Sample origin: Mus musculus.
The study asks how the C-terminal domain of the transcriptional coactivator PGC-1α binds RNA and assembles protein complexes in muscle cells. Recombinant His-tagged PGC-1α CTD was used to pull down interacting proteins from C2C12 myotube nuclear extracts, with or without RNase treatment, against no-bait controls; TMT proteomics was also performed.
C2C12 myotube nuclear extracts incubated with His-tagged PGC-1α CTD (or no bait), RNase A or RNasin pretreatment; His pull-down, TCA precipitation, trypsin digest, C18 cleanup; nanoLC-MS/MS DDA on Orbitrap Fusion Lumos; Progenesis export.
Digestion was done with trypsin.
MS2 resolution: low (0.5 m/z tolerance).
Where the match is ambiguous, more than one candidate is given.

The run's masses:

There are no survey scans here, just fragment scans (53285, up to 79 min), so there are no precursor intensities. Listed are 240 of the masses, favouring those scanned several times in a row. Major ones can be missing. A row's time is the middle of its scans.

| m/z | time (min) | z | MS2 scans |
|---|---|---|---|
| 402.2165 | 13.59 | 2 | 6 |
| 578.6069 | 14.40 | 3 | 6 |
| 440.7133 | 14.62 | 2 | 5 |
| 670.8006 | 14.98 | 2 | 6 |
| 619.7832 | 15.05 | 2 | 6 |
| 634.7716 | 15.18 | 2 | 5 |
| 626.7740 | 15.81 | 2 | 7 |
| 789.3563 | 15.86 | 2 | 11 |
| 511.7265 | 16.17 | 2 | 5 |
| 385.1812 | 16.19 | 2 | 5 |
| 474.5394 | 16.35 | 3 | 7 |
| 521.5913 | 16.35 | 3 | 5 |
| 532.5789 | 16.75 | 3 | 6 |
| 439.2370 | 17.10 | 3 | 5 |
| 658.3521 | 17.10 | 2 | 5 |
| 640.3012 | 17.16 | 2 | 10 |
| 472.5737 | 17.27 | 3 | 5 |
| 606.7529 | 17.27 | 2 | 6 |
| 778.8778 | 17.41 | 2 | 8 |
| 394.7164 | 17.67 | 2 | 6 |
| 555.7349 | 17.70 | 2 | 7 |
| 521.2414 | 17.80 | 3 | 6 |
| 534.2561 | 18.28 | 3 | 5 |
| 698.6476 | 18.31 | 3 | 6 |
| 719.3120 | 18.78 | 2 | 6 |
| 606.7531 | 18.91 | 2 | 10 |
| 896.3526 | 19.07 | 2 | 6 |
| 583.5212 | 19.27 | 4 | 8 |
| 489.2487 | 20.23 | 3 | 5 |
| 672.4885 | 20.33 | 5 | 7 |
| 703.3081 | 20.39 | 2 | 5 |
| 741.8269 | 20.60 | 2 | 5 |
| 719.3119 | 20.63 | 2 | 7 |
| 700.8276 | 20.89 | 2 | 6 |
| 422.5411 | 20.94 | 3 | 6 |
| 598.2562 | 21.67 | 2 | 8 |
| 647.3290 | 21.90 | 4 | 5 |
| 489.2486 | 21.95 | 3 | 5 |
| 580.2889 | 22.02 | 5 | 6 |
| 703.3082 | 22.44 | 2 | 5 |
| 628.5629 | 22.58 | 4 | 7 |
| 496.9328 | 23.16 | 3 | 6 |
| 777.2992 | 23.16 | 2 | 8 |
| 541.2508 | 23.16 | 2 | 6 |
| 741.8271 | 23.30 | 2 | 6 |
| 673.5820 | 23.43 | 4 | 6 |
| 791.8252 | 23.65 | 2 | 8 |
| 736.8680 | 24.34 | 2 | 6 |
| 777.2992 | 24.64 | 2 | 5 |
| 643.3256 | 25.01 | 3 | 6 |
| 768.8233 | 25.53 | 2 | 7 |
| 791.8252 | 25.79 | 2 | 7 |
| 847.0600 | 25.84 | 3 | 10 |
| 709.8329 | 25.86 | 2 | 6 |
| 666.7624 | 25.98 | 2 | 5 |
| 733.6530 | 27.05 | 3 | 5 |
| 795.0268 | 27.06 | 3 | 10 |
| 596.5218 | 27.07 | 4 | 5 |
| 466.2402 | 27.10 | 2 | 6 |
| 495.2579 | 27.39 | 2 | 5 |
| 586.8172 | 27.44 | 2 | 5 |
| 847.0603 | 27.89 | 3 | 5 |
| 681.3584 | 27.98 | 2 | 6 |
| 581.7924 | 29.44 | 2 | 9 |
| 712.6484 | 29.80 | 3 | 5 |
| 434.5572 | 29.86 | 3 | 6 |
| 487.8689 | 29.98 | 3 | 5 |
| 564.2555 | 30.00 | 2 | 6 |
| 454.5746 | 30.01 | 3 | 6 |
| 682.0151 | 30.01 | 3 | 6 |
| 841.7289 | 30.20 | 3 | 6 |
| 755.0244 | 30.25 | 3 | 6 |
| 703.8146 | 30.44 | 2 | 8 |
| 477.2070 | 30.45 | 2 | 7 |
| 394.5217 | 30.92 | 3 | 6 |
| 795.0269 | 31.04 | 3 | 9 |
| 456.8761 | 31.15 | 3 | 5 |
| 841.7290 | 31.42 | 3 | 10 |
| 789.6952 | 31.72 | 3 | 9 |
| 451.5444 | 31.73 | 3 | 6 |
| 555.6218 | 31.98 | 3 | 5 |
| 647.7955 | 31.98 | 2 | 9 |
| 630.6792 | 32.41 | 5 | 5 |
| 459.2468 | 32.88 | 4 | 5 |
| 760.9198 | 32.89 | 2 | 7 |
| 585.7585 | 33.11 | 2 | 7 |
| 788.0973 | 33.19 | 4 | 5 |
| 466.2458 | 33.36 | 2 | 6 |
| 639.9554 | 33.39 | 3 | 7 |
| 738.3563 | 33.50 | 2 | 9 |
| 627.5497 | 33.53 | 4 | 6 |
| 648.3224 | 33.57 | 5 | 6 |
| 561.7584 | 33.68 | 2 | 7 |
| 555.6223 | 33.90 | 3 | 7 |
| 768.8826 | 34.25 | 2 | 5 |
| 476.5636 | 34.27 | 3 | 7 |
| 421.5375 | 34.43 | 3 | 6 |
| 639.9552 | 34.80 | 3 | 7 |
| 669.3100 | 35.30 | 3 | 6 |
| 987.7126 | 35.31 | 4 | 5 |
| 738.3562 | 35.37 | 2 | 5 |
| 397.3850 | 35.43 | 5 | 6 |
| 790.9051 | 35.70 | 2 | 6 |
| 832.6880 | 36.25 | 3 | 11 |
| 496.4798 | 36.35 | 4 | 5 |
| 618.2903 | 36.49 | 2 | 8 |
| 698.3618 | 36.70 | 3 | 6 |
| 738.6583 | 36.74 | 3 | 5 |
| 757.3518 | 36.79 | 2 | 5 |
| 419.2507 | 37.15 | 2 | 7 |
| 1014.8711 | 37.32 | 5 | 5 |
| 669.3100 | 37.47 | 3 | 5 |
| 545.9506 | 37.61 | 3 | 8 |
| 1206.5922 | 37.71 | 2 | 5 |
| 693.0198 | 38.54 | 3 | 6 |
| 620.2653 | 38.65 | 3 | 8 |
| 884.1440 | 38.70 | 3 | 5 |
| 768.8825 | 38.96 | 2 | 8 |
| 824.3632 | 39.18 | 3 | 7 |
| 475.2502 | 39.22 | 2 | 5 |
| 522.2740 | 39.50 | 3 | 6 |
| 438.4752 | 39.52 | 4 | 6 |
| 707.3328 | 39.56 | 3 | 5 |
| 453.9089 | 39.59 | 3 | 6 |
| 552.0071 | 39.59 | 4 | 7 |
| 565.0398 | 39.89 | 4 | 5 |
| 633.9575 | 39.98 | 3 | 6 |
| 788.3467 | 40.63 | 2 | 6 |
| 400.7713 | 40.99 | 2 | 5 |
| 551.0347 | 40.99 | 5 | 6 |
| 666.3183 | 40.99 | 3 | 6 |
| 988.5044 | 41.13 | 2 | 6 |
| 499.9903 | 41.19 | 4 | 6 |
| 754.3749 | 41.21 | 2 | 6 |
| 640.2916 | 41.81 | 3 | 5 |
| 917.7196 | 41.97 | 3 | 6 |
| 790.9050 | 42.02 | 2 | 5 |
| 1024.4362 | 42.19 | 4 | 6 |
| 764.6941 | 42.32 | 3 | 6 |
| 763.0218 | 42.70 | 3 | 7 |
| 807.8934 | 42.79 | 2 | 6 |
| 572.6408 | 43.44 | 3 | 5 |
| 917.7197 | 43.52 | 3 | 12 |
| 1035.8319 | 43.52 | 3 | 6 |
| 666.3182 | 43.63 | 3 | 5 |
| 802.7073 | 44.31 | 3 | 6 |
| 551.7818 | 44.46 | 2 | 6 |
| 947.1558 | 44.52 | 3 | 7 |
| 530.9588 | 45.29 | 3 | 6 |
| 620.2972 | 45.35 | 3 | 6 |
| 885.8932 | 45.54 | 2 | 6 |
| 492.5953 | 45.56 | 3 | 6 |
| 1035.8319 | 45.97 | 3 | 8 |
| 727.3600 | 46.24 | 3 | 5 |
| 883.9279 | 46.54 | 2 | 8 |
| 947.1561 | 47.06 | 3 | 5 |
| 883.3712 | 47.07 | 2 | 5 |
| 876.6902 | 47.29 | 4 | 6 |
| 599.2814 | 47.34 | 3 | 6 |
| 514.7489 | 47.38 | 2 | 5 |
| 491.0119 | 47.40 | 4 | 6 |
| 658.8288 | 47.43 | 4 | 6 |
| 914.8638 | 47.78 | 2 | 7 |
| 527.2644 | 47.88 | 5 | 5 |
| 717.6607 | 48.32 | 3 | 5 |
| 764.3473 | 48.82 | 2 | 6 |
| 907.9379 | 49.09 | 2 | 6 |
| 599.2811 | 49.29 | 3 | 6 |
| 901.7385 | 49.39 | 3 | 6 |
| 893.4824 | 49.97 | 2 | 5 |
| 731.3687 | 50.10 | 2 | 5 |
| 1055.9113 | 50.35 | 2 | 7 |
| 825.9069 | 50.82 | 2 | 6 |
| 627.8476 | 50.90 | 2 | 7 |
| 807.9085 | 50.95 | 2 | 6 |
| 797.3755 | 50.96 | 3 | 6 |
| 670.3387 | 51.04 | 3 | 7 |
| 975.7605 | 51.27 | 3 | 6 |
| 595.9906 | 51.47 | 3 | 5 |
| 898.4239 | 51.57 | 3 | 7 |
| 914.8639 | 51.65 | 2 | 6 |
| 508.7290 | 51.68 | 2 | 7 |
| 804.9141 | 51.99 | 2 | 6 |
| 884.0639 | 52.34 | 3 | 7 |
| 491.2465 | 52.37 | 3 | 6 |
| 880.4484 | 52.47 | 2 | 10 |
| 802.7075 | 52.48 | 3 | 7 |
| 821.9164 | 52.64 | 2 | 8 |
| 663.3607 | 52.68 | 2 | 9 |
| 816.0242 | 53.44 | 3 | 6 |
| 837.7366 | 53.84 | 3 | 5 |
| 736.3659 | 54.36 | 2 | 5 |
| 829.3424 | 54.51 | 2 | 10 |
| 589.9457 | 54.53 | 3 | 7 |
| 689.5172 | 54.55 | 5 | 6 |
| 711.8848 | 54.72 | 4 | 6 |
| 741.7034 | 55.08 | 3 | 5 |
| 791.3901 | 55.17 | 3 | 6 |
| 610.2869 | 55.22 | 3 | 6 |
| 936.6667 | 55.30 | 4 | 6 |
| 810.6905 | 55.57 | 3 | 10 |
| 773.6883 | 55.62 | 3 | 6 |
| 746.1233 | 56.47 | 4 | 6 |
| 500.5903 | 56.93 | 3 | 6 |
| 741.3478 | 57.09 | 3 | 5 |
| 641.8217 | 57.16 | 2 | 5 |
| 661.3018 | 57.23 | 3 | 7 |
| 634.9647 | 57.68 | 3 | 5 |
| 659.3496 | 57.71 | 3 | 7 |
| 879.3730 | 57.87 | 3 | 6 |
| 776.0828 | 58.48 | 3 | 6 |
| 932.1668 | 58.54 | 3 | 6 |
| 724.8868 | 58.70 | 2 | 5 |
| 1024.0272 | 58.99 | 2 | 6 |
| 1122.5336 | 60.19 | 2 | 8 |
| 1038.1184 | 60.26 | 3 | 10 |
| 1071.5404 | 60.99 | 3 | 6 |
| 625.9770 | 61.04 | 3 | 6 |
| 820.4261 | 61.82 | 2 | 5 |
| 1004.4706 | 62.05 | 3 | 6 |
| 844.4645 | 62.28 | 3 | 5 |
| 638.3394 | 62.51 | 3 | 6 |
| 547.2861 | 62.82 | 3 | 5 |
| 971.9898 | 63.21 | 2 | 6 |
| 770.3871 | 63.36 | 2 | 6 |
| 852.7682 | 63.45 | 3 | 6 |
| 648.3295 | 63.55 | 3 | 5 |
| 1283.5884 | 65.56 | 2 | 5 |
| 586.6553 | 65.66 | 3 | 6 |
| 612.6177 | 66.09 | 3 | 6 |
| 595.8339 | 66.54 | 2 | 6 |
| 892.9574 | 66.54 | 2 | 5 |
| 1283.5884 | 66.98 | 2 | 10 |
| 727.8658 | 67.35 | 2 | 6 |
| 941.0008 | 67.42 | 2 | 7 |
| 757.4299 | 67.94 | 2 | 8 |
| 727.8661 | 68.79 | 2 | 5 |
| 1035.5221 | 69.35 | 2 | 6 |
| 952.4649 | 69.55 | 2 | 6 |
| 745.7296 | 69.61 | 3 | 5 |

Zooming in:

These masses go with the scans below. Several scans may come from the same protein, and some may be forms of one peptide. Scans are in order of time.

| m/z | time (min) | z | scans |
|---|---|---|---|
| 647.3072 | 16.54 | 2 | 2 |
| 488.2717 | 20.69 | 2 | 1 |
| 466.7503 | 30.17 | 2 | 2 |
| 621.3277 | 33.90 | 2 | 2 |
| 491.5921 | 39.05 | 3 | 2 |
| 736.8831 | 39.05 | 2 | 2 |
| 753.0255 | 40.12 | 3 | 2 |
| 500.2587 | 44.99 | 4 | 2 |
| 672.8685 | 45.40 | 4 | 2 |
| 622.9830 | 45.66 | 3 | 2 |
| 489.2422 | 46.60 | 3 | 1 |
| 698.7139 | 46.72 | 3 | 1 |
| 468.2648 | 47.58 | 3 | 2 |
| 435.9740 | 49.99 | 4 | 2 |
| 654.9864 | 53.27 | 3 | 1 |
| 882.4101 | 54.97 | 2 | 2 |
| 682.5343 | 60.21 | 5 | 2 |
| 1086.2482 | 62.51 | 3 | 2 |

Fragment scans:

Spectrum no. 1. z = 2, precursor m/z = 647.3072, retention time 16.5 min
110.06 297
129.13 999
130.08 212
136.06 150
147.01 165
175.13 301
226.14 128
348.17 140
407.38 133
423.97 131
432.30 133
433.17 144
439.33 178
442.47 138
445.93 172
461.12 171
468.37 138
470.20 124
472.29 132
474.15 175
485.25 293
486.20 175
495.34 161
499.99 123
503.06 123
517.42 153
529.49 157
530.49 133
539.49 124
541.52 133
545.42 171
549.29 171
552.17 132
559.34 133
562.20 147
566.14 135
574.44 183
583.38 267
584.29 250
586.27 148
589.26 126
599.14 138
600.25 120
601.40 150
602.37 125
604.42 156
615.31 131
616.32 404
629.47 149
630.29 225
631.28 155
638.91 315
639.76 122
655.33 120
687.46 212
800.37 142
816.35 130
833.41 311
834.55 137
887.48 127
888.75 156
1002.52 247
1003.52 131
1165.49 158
Peak annotations: y1 +K (147.01); y3 +NS (348.17); y4 +H (485.25); y6 +SD (687.46); y7 +L (800.37); y8 +S (887.48); y9 +D (1002.52); y10 +Y (1165.49); b3 +KYD (407.38); y1-H2O (129.13); b5-H2O (589.26); b10++ or y10-H2O++ (574.44); y10++ or y5-NH3 (583.38); H immonium (110.06); Y immonium (136.06); y9 isotope (1003.52)
Candidate peptides:
  KYDSLSDHNSK	99%

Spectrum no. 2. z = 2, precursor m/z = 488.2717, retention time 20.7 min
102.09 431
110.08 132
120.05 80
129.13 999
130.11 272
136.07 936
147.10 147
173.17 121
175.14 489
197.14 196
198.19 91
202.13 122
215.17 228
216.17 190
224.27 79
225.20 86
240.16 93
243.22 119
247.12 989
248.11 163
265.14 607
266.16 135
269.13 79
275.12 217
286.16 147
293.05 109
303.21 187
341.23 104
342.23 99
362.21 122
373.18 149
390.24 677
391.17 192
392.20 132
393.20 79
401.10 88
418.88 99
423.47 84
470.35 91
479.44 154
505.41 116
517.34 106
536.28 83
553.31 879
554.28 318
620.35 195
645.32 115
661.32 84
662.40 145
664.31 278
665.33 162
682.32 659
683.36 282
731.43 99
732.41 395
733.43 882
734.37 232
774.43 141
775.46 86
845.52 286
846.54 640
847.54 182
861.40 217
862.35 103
Peak annotations: y1 +K (147.10); y2 +K (275.12); y3 +S (362.21); y5 +EE (620.35); y6 +I (733.43); y7 +L (846.54); b2 +EL (243.22); y1-H2O (129.13); b2-H2O (225.20); a1 (102.09); a2 (215.17); precursor-H2O++ (479.44); y6 isotope (734.37); y7 isotope (847.54)
Candidate peptides:
  ELIEESKK	98%

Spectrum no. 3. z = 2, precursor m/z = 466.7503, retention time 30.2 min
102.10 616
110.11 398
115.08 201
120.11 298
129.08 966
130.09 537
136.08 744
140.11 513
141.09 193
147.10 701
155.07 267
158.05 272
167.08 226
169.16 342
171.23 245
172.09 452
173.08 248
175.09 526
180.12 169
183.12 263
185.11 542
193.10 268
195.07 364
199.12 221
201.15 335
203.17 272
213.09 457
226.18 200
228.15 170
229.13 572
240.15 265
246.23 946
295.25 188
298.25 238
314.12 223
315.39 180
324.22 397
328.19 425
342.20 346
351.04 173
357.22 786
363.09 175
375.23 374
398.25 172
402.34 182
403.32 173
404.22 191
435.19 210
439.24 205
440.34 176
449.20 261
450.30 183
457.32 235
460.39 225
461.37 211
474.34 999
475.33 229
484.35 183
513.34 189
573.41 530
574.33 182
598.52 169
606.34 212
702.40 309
Peak annotations: y1 +K (147.10); y2 +V (246.23); y3 +E (375.23); y4 +V (474.34); y5 +V (573.41); y6 +E (702.40); y7++ +T (402.34); y1-H2O (129.08); y2-H2O (228.15); y4-NH3 (457.32); b2-H2O (213.09); b3-H2O (342.20); a1 (102.10); a2 (203.17); y4 isotope (475.33); y5 isotope (574.33)
Candidate peptides:
  ETEVVEVK	99%

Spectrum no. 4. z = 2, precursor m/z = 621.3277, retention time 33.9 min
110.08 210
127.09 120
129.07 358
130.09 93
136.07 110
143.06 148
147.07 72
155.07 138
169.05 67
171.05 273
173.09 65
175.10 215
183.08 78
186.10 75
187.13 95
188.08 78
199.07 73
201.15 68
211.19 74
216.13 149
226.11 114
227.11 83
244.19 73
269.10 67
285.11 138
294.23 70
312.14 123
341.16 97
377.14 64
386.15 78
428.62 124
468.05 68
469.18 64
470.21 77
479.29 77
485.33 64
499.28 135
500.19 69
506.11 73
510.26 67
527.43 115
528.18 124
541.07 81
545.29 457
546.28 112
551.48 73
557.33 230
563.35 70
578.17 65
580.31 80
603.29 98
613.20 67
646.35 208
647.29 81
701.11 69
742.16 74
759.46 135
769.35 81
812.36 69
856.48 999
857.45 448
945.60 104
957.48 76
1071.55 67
Peak annotations: y1 +R (175.10); y3 +SD (377.14); y5 +PA (545.29); y6 +T (646.35); y7 +L (759.46); y8 +P (856.48); y9 +T (957.48); y9++ (479.29); y10 +N (1071.55); b2 +VA (171.05); b3 +N (285.11); b4 +T (386.15); y5-NH3 (528.18); a2 (143.06); y5 isotope (546.28); y6 isotope (647.29); y8 isotope (857.45)
Candidate peptides:
  VANTPLTPASDR	99%

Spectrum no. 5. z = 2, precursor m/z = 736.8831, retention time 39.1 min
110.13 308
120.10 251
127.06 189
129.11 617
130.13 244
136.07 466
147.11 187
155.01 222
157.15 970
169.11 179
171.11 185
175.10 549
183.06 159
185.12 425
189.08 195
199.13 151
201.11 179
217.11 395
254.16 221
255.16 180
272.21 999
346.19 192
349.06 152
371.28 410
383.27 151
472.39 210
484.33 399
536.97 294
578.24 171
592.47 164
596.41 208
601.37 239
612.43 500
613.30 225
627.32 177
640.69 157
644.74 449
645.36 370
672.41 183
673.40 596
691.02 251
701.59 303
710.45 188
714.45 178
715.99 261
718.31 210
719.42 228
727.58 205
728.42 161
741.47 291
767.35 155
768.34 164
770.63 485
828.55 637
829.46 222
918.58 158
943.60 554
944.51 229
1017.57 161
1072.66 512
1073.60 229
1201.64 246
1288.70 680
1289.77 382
Peak annotations: y1 +R (175.10); y3 +VP (371.28); y4 +L (484.33); y5 +K (612.43); y6 +E (741.47); y7 +S (828.55); y8 +D (943.60); y8++ (472.39); y9 +E (1072.66); y9++ (536.97); y11 +SE (1288.70); y11++ (644.74); y12++ +L (701.59); b2 +AL (185.12); b4-H2O (383.27); b6-H2O (627.32); a2 or y1-H2O (157.15); b3-H2O or y2-H2O (254.16); y2 or b3 (272.21); y10-H2O++ or b11-H2O++ (592.47); y10++ or b11++ (601.37); y10 or b11 (1201.64); y5 isotope (613.30); y7 isotope (829.46); y8 isotope (944.51); y9 isotope (1073.60); y11 isotope (1289.77)
Candidate peptides:
  ALSEEDSEKLVPR	99%

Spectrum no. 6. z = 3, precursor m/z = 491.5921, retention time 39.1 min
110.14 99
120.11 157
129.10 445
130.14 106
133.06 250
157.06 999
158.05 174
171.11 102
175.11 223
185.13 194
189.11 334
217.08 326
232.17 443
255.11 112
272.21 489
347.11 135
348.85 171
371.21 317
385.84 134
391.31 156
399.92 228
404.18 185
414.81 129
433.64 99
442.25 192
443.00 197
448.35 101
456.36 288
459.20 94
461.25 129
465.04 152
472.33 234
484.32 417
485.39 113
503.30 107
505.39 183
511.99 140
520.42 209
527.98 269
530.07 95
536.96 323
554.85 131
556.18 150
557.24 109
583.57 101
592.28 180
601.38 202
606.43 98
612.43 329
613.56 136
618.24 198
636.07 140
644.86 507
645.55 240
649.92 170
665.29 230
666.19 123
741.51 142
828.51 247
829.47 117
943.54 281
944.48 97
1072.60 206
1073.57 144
Same neutral mass as scan 5, in a different charge state and at about the same time. Recurring here: that scan's y5, y6, y7, y8, y8++, y9, y9++ and y11++.
Peak annotations: y1 +R (175.11); y3 +VP (371.21); y4 +L (484.32); y5 +K (612.43); y6 +E (741.51); y7 +S (828.51); y7++ (414.81); y8 +D (943.54); y8++ (472.33); y9 +E (1072.60); y9++ (536.96); y11++ +SE (644.86); b2 +AL (185.13); b12++ (649.92); a2 or y1-H2O (157.06); y2-NH3 or b3-NH3 (255.11); y2 or b3 (272.21); b11-H2O++ or y10-H2O++ (592.28); y10++ or b11++ (601.38); y4 isotope (485.39); y5 isotope (613.56); y7 isotope (829.47); y8 isotope (944.48); y9 isotope (1073.57)
Candidate peptides:
  ALSEEDSEKLVPR	99%

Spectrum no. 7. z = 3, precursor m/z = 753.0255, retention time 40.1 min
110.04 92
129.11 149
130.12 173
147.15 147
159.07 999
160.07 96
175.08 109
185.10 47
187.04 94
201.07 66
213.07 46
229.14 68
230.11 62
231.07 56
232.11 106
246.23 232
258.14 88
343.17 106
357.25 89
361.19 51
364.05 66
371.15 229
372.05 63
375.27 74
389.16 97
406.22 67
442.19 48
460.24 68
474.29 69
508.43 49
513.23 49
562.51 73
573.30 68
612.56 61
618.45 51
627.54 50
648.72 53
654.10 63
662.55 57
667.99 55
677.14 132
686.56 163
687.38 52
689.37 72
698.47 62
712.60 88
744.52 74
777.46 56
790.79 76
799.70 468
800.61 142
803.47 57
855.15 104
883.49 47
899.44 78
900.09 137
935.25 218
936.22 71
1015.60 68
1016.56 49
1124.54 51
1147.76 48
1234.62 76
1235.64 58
Relative to scan 3, the neutral mass is about 1324.57 Da heavier. The peaks in common include scan 3's y1, y2, y3, y4 and y5.
Peak annotations: y1 +K (147.15); y2 +V (246.23); y3 +E (375.27); y4 +V (474.29); y5 +V (573.30); y7 +TE (803.47); y10 +SKE (1147.76); y11 +S (1234.62); y12++ +H (686.56); y14++ +PE (799.70); y16++ +AE (899.44); y17++ +A (935.25); b3 +DSW (389.16); b4 +A (460.24); y1-H2O (129.11); y1-NH3 (130.12); y2-NH3 (229.14); y3-H2O (357.25); y15-H2O++ (855.15); b2-H2O (185.10); b3-H2O (371.15); b4-H2O (442.19); b5-H2O (513.23); a2 (175.08); a3 (361.19); H immonium (110.04); W immonium (159.07); b3-H2O isotope (372.05); y11 isotope (1235.64)
Candidate peptides:
  DSWAAEPEHSSKETEVVEVK	99%

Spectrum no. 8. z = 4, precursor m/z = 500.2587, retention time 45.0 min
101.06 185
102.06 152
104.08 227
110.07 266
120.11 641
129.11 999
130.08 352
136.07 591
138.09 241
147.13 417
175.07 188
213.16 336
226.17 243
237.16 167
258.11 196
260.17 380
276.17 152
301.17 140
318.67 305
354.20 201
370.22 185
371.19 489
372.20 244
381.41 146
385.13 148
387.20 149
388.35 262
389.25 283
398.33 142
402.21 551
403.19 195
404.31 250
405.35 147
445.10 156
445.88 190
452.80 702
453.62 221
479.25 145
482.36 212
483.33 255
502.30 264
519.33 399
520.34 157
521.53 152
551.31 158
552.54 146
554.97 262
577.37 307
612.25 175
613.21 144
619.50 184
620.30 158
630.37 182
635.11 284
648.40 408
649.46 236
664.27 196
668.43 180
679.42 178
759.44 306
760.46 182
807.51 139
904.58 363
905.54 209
Peak annotations: y1 +K (147.13); y2 +E (276.17); y3 +K (404.31); y4 +F (551.31); y5 +K (679.42); y6 +Q (807.51); y7 +P (904.58); y7++ (452.80); y10++ +DFA (619.50); y11+++ +P (445.88); b3 +TYH (402.21); b5 +VY (664.27); b6++ +P (381.41); y1-H2O (129.11); a2 (237.16); b4-H2O or b12+++ (483.33); H immonium (110.07); F immonium (120.11); Y immonium (136.07); b3 isotope (403.19); y7 isotope (905.54)
Candidate peptides:
  TYHVYPDFAPQKFKEK	99%

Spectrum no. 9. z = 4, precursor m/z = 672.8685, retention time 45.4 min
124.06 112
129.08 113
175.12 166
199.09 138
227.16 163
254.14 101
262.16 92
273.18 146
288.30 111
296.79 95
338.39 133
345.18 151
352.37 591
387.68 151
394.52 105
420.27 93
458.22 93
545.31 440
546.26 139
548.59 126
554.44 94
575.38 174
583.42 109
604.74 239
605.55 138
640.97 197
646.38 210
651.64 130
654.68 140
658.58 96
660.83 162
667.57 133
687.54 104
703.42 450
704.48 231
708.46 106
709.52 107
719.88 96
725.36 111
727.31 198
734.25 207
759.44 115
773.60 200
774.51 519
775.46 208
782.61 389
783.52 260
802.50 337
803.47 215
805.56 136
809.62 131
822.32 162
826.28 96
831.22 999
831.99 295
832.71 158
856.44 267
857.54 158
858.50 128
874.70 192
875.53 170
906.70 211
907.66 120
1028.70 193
Relative to scan 4, the neutral mass is about 1446.80 Da heavier. The peaks in common include that scan's y1, y5, y6, y7 and y8.
Peak annotations: y1 +R (175.12); y5 (545.31); y6 +T (646.38); y7 +L (759.44); y8 +P (856.44); y14++ (734.25); y15++ +P (782.61); y16++ +P (831.22); b2 +RP (254.14); b5 +HIA (575.38); b5++ (288.30); b6 +Q (703.42); b6++ (352.37); b7 +V (802.50); b9 +PE (1028.70); b15++ (809.62); a1 (129.08); y2-NH3 or y5++ (273.18); y5 isotope (546.26); b6 isotope (704.48); b7 isotope (803.47); y8 isotope (857.54)
Candidate peptides:
  RPHIAQVPEPPPKVANTPLTPASDR	99%

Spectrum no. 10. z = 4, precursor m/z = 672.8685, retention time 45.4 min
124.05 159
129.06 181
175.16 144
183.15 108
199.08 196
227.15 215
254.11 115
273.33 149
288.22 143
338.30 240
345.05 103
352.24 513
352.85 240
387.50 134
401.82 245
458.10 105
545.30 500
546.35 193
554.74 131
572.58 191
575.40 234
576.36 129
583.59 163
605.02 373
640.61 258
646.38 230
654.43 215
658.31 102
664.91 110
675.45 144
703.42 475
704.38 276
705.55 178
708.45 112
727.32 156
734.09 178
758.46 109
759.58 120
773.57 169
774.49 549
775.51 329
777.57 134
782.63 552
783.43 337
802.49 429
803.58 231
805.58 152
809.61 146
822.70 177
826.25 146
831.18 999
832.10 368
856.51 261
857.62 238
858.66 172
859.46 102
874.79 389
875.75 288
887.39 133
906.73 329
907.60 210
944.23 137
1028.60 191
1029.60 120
Same precursor as scan 9 and at about the same time. Recurring here: scan 9's y1, y5, y6, y7, y8, y14++, y15++ and y16++.
Peak annotations: y1 +R (175.16); y5 (545.30); y5++ (273.33); y6 +T (646.38); y7 +L (759.58); y8 +P (856.51); y14++ (734.09); y15++ +P (782.63); y16++ +P (831.18); y18++ +PE (944.23); b2 +RP (254.11); b5 +HIA (575.40); b5++ (288.22); b6 +Q (703.42); b6++ (352.24); b7 +V (802.49); b7++ (401.82); b9 +PE (1028.60); b15++ (809.61); a1 (129.06); a6 (675.45); y5 isotope (546.35); b6 isotope (704.38); b7 isotope (803.58); b9 isotope (1029.60)
Candidate peptides:
  RPHIAQVPEPPPKVANTPLTPASDR	99%

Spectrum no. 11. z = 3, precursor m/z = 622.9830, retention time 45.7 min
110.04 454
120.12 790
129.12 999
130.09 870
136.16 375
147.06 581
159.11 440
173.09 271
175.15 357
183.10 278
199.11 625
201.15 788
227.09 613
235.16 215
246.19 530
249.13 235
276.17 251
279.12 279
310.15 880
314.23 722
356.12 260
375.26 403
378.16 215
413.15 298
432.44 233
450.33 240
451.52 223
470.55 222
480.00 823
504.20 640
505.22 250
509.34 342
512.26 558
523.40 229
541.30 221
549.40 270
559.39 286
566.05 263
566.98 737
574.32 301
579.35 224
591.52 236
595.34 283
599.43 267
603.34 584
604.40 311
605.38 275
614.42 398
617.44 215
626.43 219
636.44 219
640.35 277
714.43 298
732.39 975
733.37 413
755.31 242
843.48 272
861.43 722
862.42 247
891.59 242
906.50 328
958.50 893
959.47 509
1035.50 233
Peak annotations: y1 +R (175.15); y2 +A (246.19); y3 +E (375.26); y4 +E (504.20); y5 +V (603.34); y6 +E (732.39); y7 +E (861.43); y8 +P (958.50); y8++ (480.00); y9++ +S (523.40); b5 (549.40); b6 +S (636.44); y6-H2O (714.43); y7-H2O (843.48); H immonium (110.04); W immonium (159.11); y4 isotope (505.22); y6 isotope (733.37); y7 isotope (862.42); y8 isotope (959.47)
Candidate peptides:
  LKHGISWSPEEVEEAR	99%

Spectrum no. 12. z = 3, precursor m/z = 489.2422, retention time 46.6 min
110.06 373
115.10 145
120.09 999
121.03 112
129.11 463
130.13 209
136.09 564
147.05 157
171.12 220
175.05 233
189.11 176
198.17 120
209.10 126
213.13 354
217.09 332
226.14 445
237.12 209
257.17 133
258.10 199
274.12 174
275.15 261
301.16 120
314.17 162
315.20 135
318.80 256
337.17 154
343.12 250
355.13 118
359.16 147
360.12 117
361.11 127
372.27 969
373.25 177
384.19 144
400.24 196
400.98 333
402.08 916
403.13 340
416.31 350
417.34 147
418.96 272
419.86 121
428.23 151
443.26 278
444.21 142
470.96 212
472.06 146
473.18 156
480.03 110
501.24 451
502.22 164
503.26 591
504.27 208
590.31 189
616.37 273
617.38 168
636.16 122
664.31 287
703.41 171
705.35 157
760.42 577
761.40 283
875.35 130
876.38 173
Relative to scan 8, the neutral mass is about 532.30 Da lighter. Recurring here: scan 8's b5 and y1. Moved by the same mass: scan 8's y6 to 275.15 (y2 here), y7 to 372.27 (y3 here).
Peak annotations: y1 +K (147.05); y2 +Q (275.15); y3 +P (372.27); y4 +A (443.26); y5 +F (590.31); y6 +D (705.35); b4 (501.24); b5 +Y (664.31); b7 +PD (876.38); y1-H2O (129.11); y2-H2O (257.17); y2-NH3 (258.10); b3-H2O (384.19); b8-H2O++ (503.26); a2 (237.12); b3 or y7++ (402.08); H immonium (110.06); F immonium (120.09); Y immonium (136.09); y3 isotope (373.25); b4 isotope (502.22)
Candidate peptides:
  TYHVYPDFAPQK	99%

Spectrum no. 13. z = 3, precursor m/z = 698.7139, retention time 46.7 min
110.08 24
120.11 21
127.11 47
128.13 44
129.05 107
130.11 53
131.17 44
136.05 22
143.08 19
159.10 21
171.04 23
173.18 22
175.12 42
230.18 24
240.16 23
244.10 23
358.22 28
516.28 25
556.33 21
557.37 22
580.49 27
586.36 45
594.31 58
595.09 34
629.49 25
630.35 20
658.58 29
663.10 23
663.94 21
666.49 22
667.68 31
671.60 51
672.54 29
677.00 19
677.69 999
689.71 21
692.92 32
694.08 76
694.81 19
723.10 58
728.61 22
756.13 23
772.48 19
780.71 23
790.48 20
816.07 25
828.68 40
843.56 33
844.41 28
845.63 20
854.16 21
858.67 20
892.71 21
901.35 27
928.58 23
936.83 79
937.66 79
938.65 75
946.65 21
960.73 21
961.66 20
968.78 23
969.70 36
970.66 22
Peak annotations: nothing assigned
Candidate peptides: no reliable match

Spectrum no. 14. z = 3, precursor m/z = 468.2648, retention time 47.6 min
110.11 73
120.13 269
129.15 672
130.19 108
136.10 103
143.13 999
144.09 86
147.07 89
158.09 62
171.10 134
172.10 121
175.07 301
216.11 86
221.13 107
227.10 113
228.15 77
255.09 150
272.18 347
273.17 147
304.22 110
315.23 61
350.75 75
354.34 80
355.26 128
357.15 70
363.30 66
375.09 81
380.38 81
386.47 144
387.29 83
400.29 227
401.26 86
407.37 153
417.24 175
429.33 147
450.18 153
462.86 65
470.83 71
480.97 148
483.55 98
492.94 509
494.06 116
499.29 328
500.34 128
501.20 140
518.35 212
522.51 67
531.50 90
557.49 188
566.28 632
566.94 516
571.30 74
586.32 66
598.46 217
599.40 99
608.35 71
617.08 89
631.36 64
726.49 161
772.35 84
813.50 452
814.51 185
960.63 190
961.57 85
Peak annotations: y1 +R (175.07); y2 +P (272.18); y3 +K (400.29); y4 +V (499.29); y5 +V (598.46); y6 +Q (726.49); y7 +S (813.50); y7++ (407.37); y8 +F (960.63); y8++ (480.97); y9++ +T (531.50); y11++ +GN (617.08); b2 +GI (171.10); b3 +G (228.15); b11++ (566.28); y1-NH3 (158.09); y9-H2O++ (522.51); b11-H2O++ (557.49); a2 (143.13); F immonium (120.13); y3 isotope (401.26); y4 isotope (500.34); y5 isotope (599.40); y7 isotope (814.51); y8 isotope (961.57)
Candidate peptides:
  GIGNTFSQVVKPR	99%

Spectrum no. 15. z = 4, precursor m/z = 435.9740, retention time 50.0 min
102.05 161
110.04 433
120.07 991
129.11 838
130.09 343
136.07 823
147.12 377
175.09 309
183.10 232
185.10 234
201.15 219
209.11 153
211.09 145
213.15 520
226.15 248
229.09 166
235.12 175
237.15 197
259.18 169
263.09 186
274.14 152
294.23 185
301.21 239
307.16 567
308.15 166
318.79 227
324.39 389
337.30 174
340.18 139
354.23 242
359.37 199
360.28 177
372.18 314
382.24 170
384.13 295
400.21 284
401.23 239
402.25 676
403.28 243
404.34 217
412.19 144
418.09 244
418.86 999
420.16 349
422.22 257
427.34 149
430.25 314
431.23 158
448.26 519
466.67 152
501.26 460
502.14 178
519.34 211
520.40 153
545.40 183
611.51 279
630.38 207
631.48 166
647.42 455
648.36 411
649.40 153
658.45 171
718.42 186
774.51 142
Against scan 8, this peptide measures about 257.14 Da lighter. Shared peaks include scan 8's b3 and y1. Shifted by that mass, divided by the ion's charge: that scan's y4 to 294.23 (y2 here), y5 to 422.22 (y3 here), y7 to 647.42 (y5 here), y7++ to 324.39 (y5++ here).
Peak annotations: y1 +K (147.12); y2 +F (294.23); y3 +K (422.22); y5 +PQ (647.42); y5++ (324.39); y6 +A (718.42); b3 +TYH (402.25); b4 +V (501.26); y1-H2O (129.11); y5-NH3 (630.38); a2 (237.15); H immonium (110.04); F immonium (120.07); Y immonium (136.07); b3 isotope (403.28); b4 isotope (502.14)
Candidate peptides:
  TYHVYPDFAPQKFK	99%

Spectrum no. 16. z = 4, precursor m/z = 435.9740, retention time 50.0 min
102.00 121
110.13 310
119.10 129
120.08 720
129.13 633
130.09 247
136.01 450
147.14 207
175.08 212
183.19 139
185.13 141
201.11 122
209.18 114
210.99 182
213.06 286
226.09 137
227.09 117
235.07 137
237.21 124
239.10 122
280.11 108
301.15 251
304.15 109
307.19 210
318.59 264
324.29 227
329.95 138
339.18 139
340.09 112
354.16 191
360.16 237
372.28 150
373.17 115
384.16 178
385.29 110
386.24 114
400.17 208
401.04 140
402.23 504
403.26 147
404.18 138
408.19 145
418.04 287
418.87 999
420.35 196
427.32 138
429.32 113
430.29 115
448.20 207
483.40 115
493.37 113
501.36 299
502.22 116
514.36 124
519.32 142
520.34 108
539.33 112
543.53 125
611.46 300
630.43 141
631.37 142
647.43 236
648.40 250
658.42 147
Same precursor as scan 15 and at about the same time. Shared peaks include scan 15's b3, b4, y1 and y5.
Peak annotations: y1 +K (147.14); y5 (647.43); b3 +TYH (402.23); b4 +V (501.36); y1-H2O (129.13); H immonium (110.13); F immonium (120.08); Y immonium (136.01); b3 isotope (403.26); b4 isotope (502.22)
Candidate peptides:
  TYHVYPDFAPQKFK	98%

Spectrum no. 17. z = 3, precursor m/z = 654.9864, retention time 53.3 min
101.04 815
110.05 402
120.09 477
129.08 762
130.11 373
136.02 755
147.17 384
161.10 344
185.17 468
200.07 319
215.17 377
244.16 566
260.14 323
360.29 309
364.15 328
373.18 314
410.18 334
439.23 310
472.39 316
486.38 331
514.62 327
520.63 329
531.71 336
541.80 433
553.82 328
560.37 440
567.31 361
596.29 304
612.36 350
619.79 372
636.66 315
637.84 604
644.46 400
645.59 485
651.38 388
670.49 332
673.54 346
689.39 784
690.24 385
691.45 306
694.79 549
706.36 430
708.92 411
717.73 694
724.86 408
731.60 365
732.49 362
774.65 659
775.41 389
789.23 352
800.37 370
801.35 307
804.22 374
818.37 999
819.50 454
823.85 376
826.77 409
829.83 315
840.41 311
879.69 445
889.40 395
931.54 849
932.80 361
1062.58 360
Peak annotations: y1 +K (147.17); y5 (560.37); y6 +E (689.39); y7 +E (818.37); y9 +ML (1062.58); y9++ (531.71); y12++ +EQD (717.73); y13++ +L (774.65); y14++ +V (823.85); b11++ (637.84); a2 (161.10); y8 or y16++ (931.54); y6 isotope (690.24); y7 isotope (819.50)
Candidate peptides:
  TSQVLEQDMLEEADRAK	99%

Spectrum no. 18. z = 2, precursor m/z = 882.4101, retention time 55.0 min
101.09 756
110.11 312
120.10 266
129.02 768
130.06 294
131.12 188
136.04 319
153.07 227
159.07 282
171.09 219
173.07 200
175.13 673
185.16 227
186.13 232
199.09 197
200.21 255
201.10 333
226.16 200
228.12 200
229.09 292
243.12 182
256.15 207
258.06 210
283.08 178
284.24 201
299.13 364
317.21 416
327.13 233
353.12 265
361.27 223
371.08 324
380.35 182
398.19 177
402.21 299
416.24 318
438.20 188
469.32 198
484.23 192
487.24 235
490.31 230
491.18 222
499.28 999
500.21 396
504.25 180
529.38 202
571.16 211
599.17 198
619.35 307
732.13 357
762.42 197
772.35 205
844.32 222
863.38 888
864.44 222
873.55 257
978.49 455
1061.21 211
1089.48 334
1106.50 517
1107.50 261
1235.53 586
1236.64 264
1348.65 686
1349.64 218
Compared with scan 17, the neutral mass is about 199.13 Da lighter. Moved by the same mass: scan 17's y5 to 361.27 (y3 here), y6 to 490.31 (y4 here), y7 to 619.35 (y5 here), y9 to 863.38 (y7 here).
Peak annotations: y1 +R (175.13); y3 +AD (361.27); y4 +E (490.31); y5 +E (619.35); y7 +ML (863.38); y8 +D (978.49); y9 +Q (1106.50); y10 +E (1235.53); y11 +L (1348.65); b3 +TSQ (317.21); b4 +V (416.24); b5 +L (529.38); y9-NH3 (1089.48); b2-H2O (171.09); b3-H2O (299.13); b4-H2O (398.19); precursor-H2O++ (873.55); y7 isotope (864.44); y9 isotope (1107.50); y10 isotope (1236.64); y11 isotope (1349.64)
Candidate peptides:
  TSQVLEQDMLEEADR	99%

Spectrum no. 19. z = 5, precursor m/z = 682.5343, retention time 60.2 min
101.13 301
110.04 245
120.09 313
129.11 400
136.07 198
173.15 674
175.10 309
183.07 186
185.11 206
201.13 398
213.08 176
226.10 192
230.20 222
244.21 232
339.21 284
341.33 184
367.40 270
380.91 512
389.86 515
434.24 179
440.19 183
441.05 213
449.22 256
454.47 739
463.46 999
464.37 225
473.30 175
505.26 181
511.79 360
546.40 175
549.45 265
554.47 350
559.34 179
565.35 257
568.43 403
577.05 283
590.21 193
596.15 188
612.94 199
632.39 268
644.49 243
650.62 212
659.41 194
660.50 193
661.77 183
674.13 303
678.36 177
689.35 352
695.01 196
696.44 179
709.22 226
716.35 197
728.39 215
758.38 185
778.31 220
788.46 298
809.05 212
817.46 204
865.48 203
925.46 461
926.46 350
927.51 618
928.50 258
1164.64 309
Peak annotations: y1 +R (175.10); y4 +FKD (565.35); y5 +Y (728.39); y7 +AQ (927.51); y10++ +C[Carbamidomethyl]TV (644.49); y12++ +VE (758.38); y13++ +T (809.05); y18+++ (716.35); b5 (549.45); b6++ +Q (339.21); b7 +T (778.31); b7++ (389.86); b8 +F (925.46); b8++ (463.46); b9++ +P (511.79); b10++ +L (568.43); b12++ +QQ (696.44); a1 (129.11); a2 (226.10); b11++ or b17+++ (632.39); H immonium (110.04); F immonium (120.09); Y immonium (136.07); b8 isotope (926.46); y7 isotope (928.50)
Candidate peptides:
  RPASHQTFPLQQESGQTVEC[Carbamidomethyl]TVAQYFKDR	99%

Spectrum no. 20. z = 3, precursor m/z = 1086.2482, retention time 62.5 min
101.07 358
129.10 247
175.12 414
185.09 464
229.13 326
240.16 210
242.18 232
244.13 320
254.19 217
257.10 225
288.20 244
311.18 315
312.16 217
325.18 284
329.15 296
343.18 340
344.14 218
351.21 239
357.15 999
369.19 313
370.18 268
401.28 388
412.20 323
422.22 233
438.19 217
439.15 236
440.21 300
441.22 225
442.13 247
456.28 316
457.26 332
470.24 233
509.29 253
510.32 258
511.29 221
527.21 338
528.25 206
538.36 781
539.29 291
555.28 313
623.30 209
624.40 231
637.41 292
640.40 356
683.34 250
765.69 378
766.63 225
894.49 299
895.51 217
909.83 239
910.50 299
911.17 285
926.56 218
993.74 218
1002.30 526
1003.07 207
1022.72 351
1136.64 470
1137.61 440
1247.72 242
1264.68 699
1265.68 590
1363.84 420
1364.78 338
Peak annotations: y1 +R (175.12); y2 +L (288.20); y3 +L (401.28); y4 +H (538.36); y5 +V (637.41); y7 +EQ (894.49); y8 +Q (1022.72); y9 +N (1136.64); y10 +Q (1264.68); y11 +V (1363.84); y16++ (909.83); y18++ +PS (1002.30); b2 +LD (229.13); b3 +Q (357.15); b4 +L (470.24); b9 (926.56); y10-NH3 (1247.72); a3 (329.15); y7 isotope (895.51); y10 isotope (1265.68); y11 isotope (1364.78)
Candidate peptides:
  LDQLSGAQLAGSLPSPSSAIVQNQEQVHLLR	99%

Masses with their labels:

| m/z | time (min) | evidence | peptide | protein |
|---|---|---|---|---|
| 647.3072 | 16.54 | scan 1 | KYDSLSDHNSK | Zhx2 |
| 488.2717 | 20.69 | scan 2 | ELIEESKK | Gpkow |
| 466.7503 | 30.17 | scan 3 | ETEVVEVK | Zhx2 |
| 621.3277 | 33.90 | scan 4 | VANTPLTPASDR | Zhx2 |
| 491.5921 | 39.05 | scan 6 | ALSEEDSEKLVPR | Zhx2 |
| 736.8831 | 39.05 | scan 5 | ALSEEDSEKLVPR | Zhx2 |
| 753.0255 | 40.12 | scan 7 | DSWAAEPEHSSKETEVVEVK | Zhx2 |
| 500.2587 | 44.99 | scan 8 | TYHVYPDFAPQKFKEK | Zhx2 |
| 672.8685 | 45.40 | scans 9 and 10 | RPHIAQVPEPPPKVANTPLTPASDR | Zhx2 |
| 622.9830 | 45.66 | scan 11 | LKHGISWSPEEVEEAR | Zhx2 |
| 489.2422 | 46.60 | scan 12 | TYHVYPDFAPQK | Zhx2 |
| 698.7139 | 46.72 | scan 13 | not assigned | - |
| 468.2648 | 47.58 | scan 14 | GIGNTFSQVVKPR | Gpkow |
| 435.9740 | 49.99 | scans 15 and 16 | TYHVYPDFAPQKFK | Zhx2 |
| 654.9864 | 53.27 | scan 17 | TSQVLEQDMLEEADRAK | Zhx2 |
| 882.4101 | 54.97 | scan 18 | TSQVLEQDMLEEADR | Zhx2 |
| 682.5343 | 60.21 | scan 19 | RPASHQTFPLQQESGQTVEC[Carbamidomethyl]TVAQYFKDR | Ago2 |
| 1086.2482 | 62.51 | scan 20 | LDQLSGAQLAGSLPSPSSAIVQNQEQVHLLR | Zhx2 |

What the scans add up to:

- Scans 1, 3, 4, 5, 6, 7, 8, 9, 10, 11, 12, 15, 16, 17, 18 and 20: 13 peptides of Zinc fingers and homeoboxes protein 2 (Zhx2, Q8C0C0). These scans cover residues 15-31, 45-64, 121-131, 315-330, 420-444, 521-536, 614-644 and 736-748 of its 836 residues.
- Scans 2 and 14: 2 peptides of G-patch domain and KOW motifs-containing protein (Gpkow, Q56A08). These scans cover residues 107-114 and 182-194 of its 488 residues.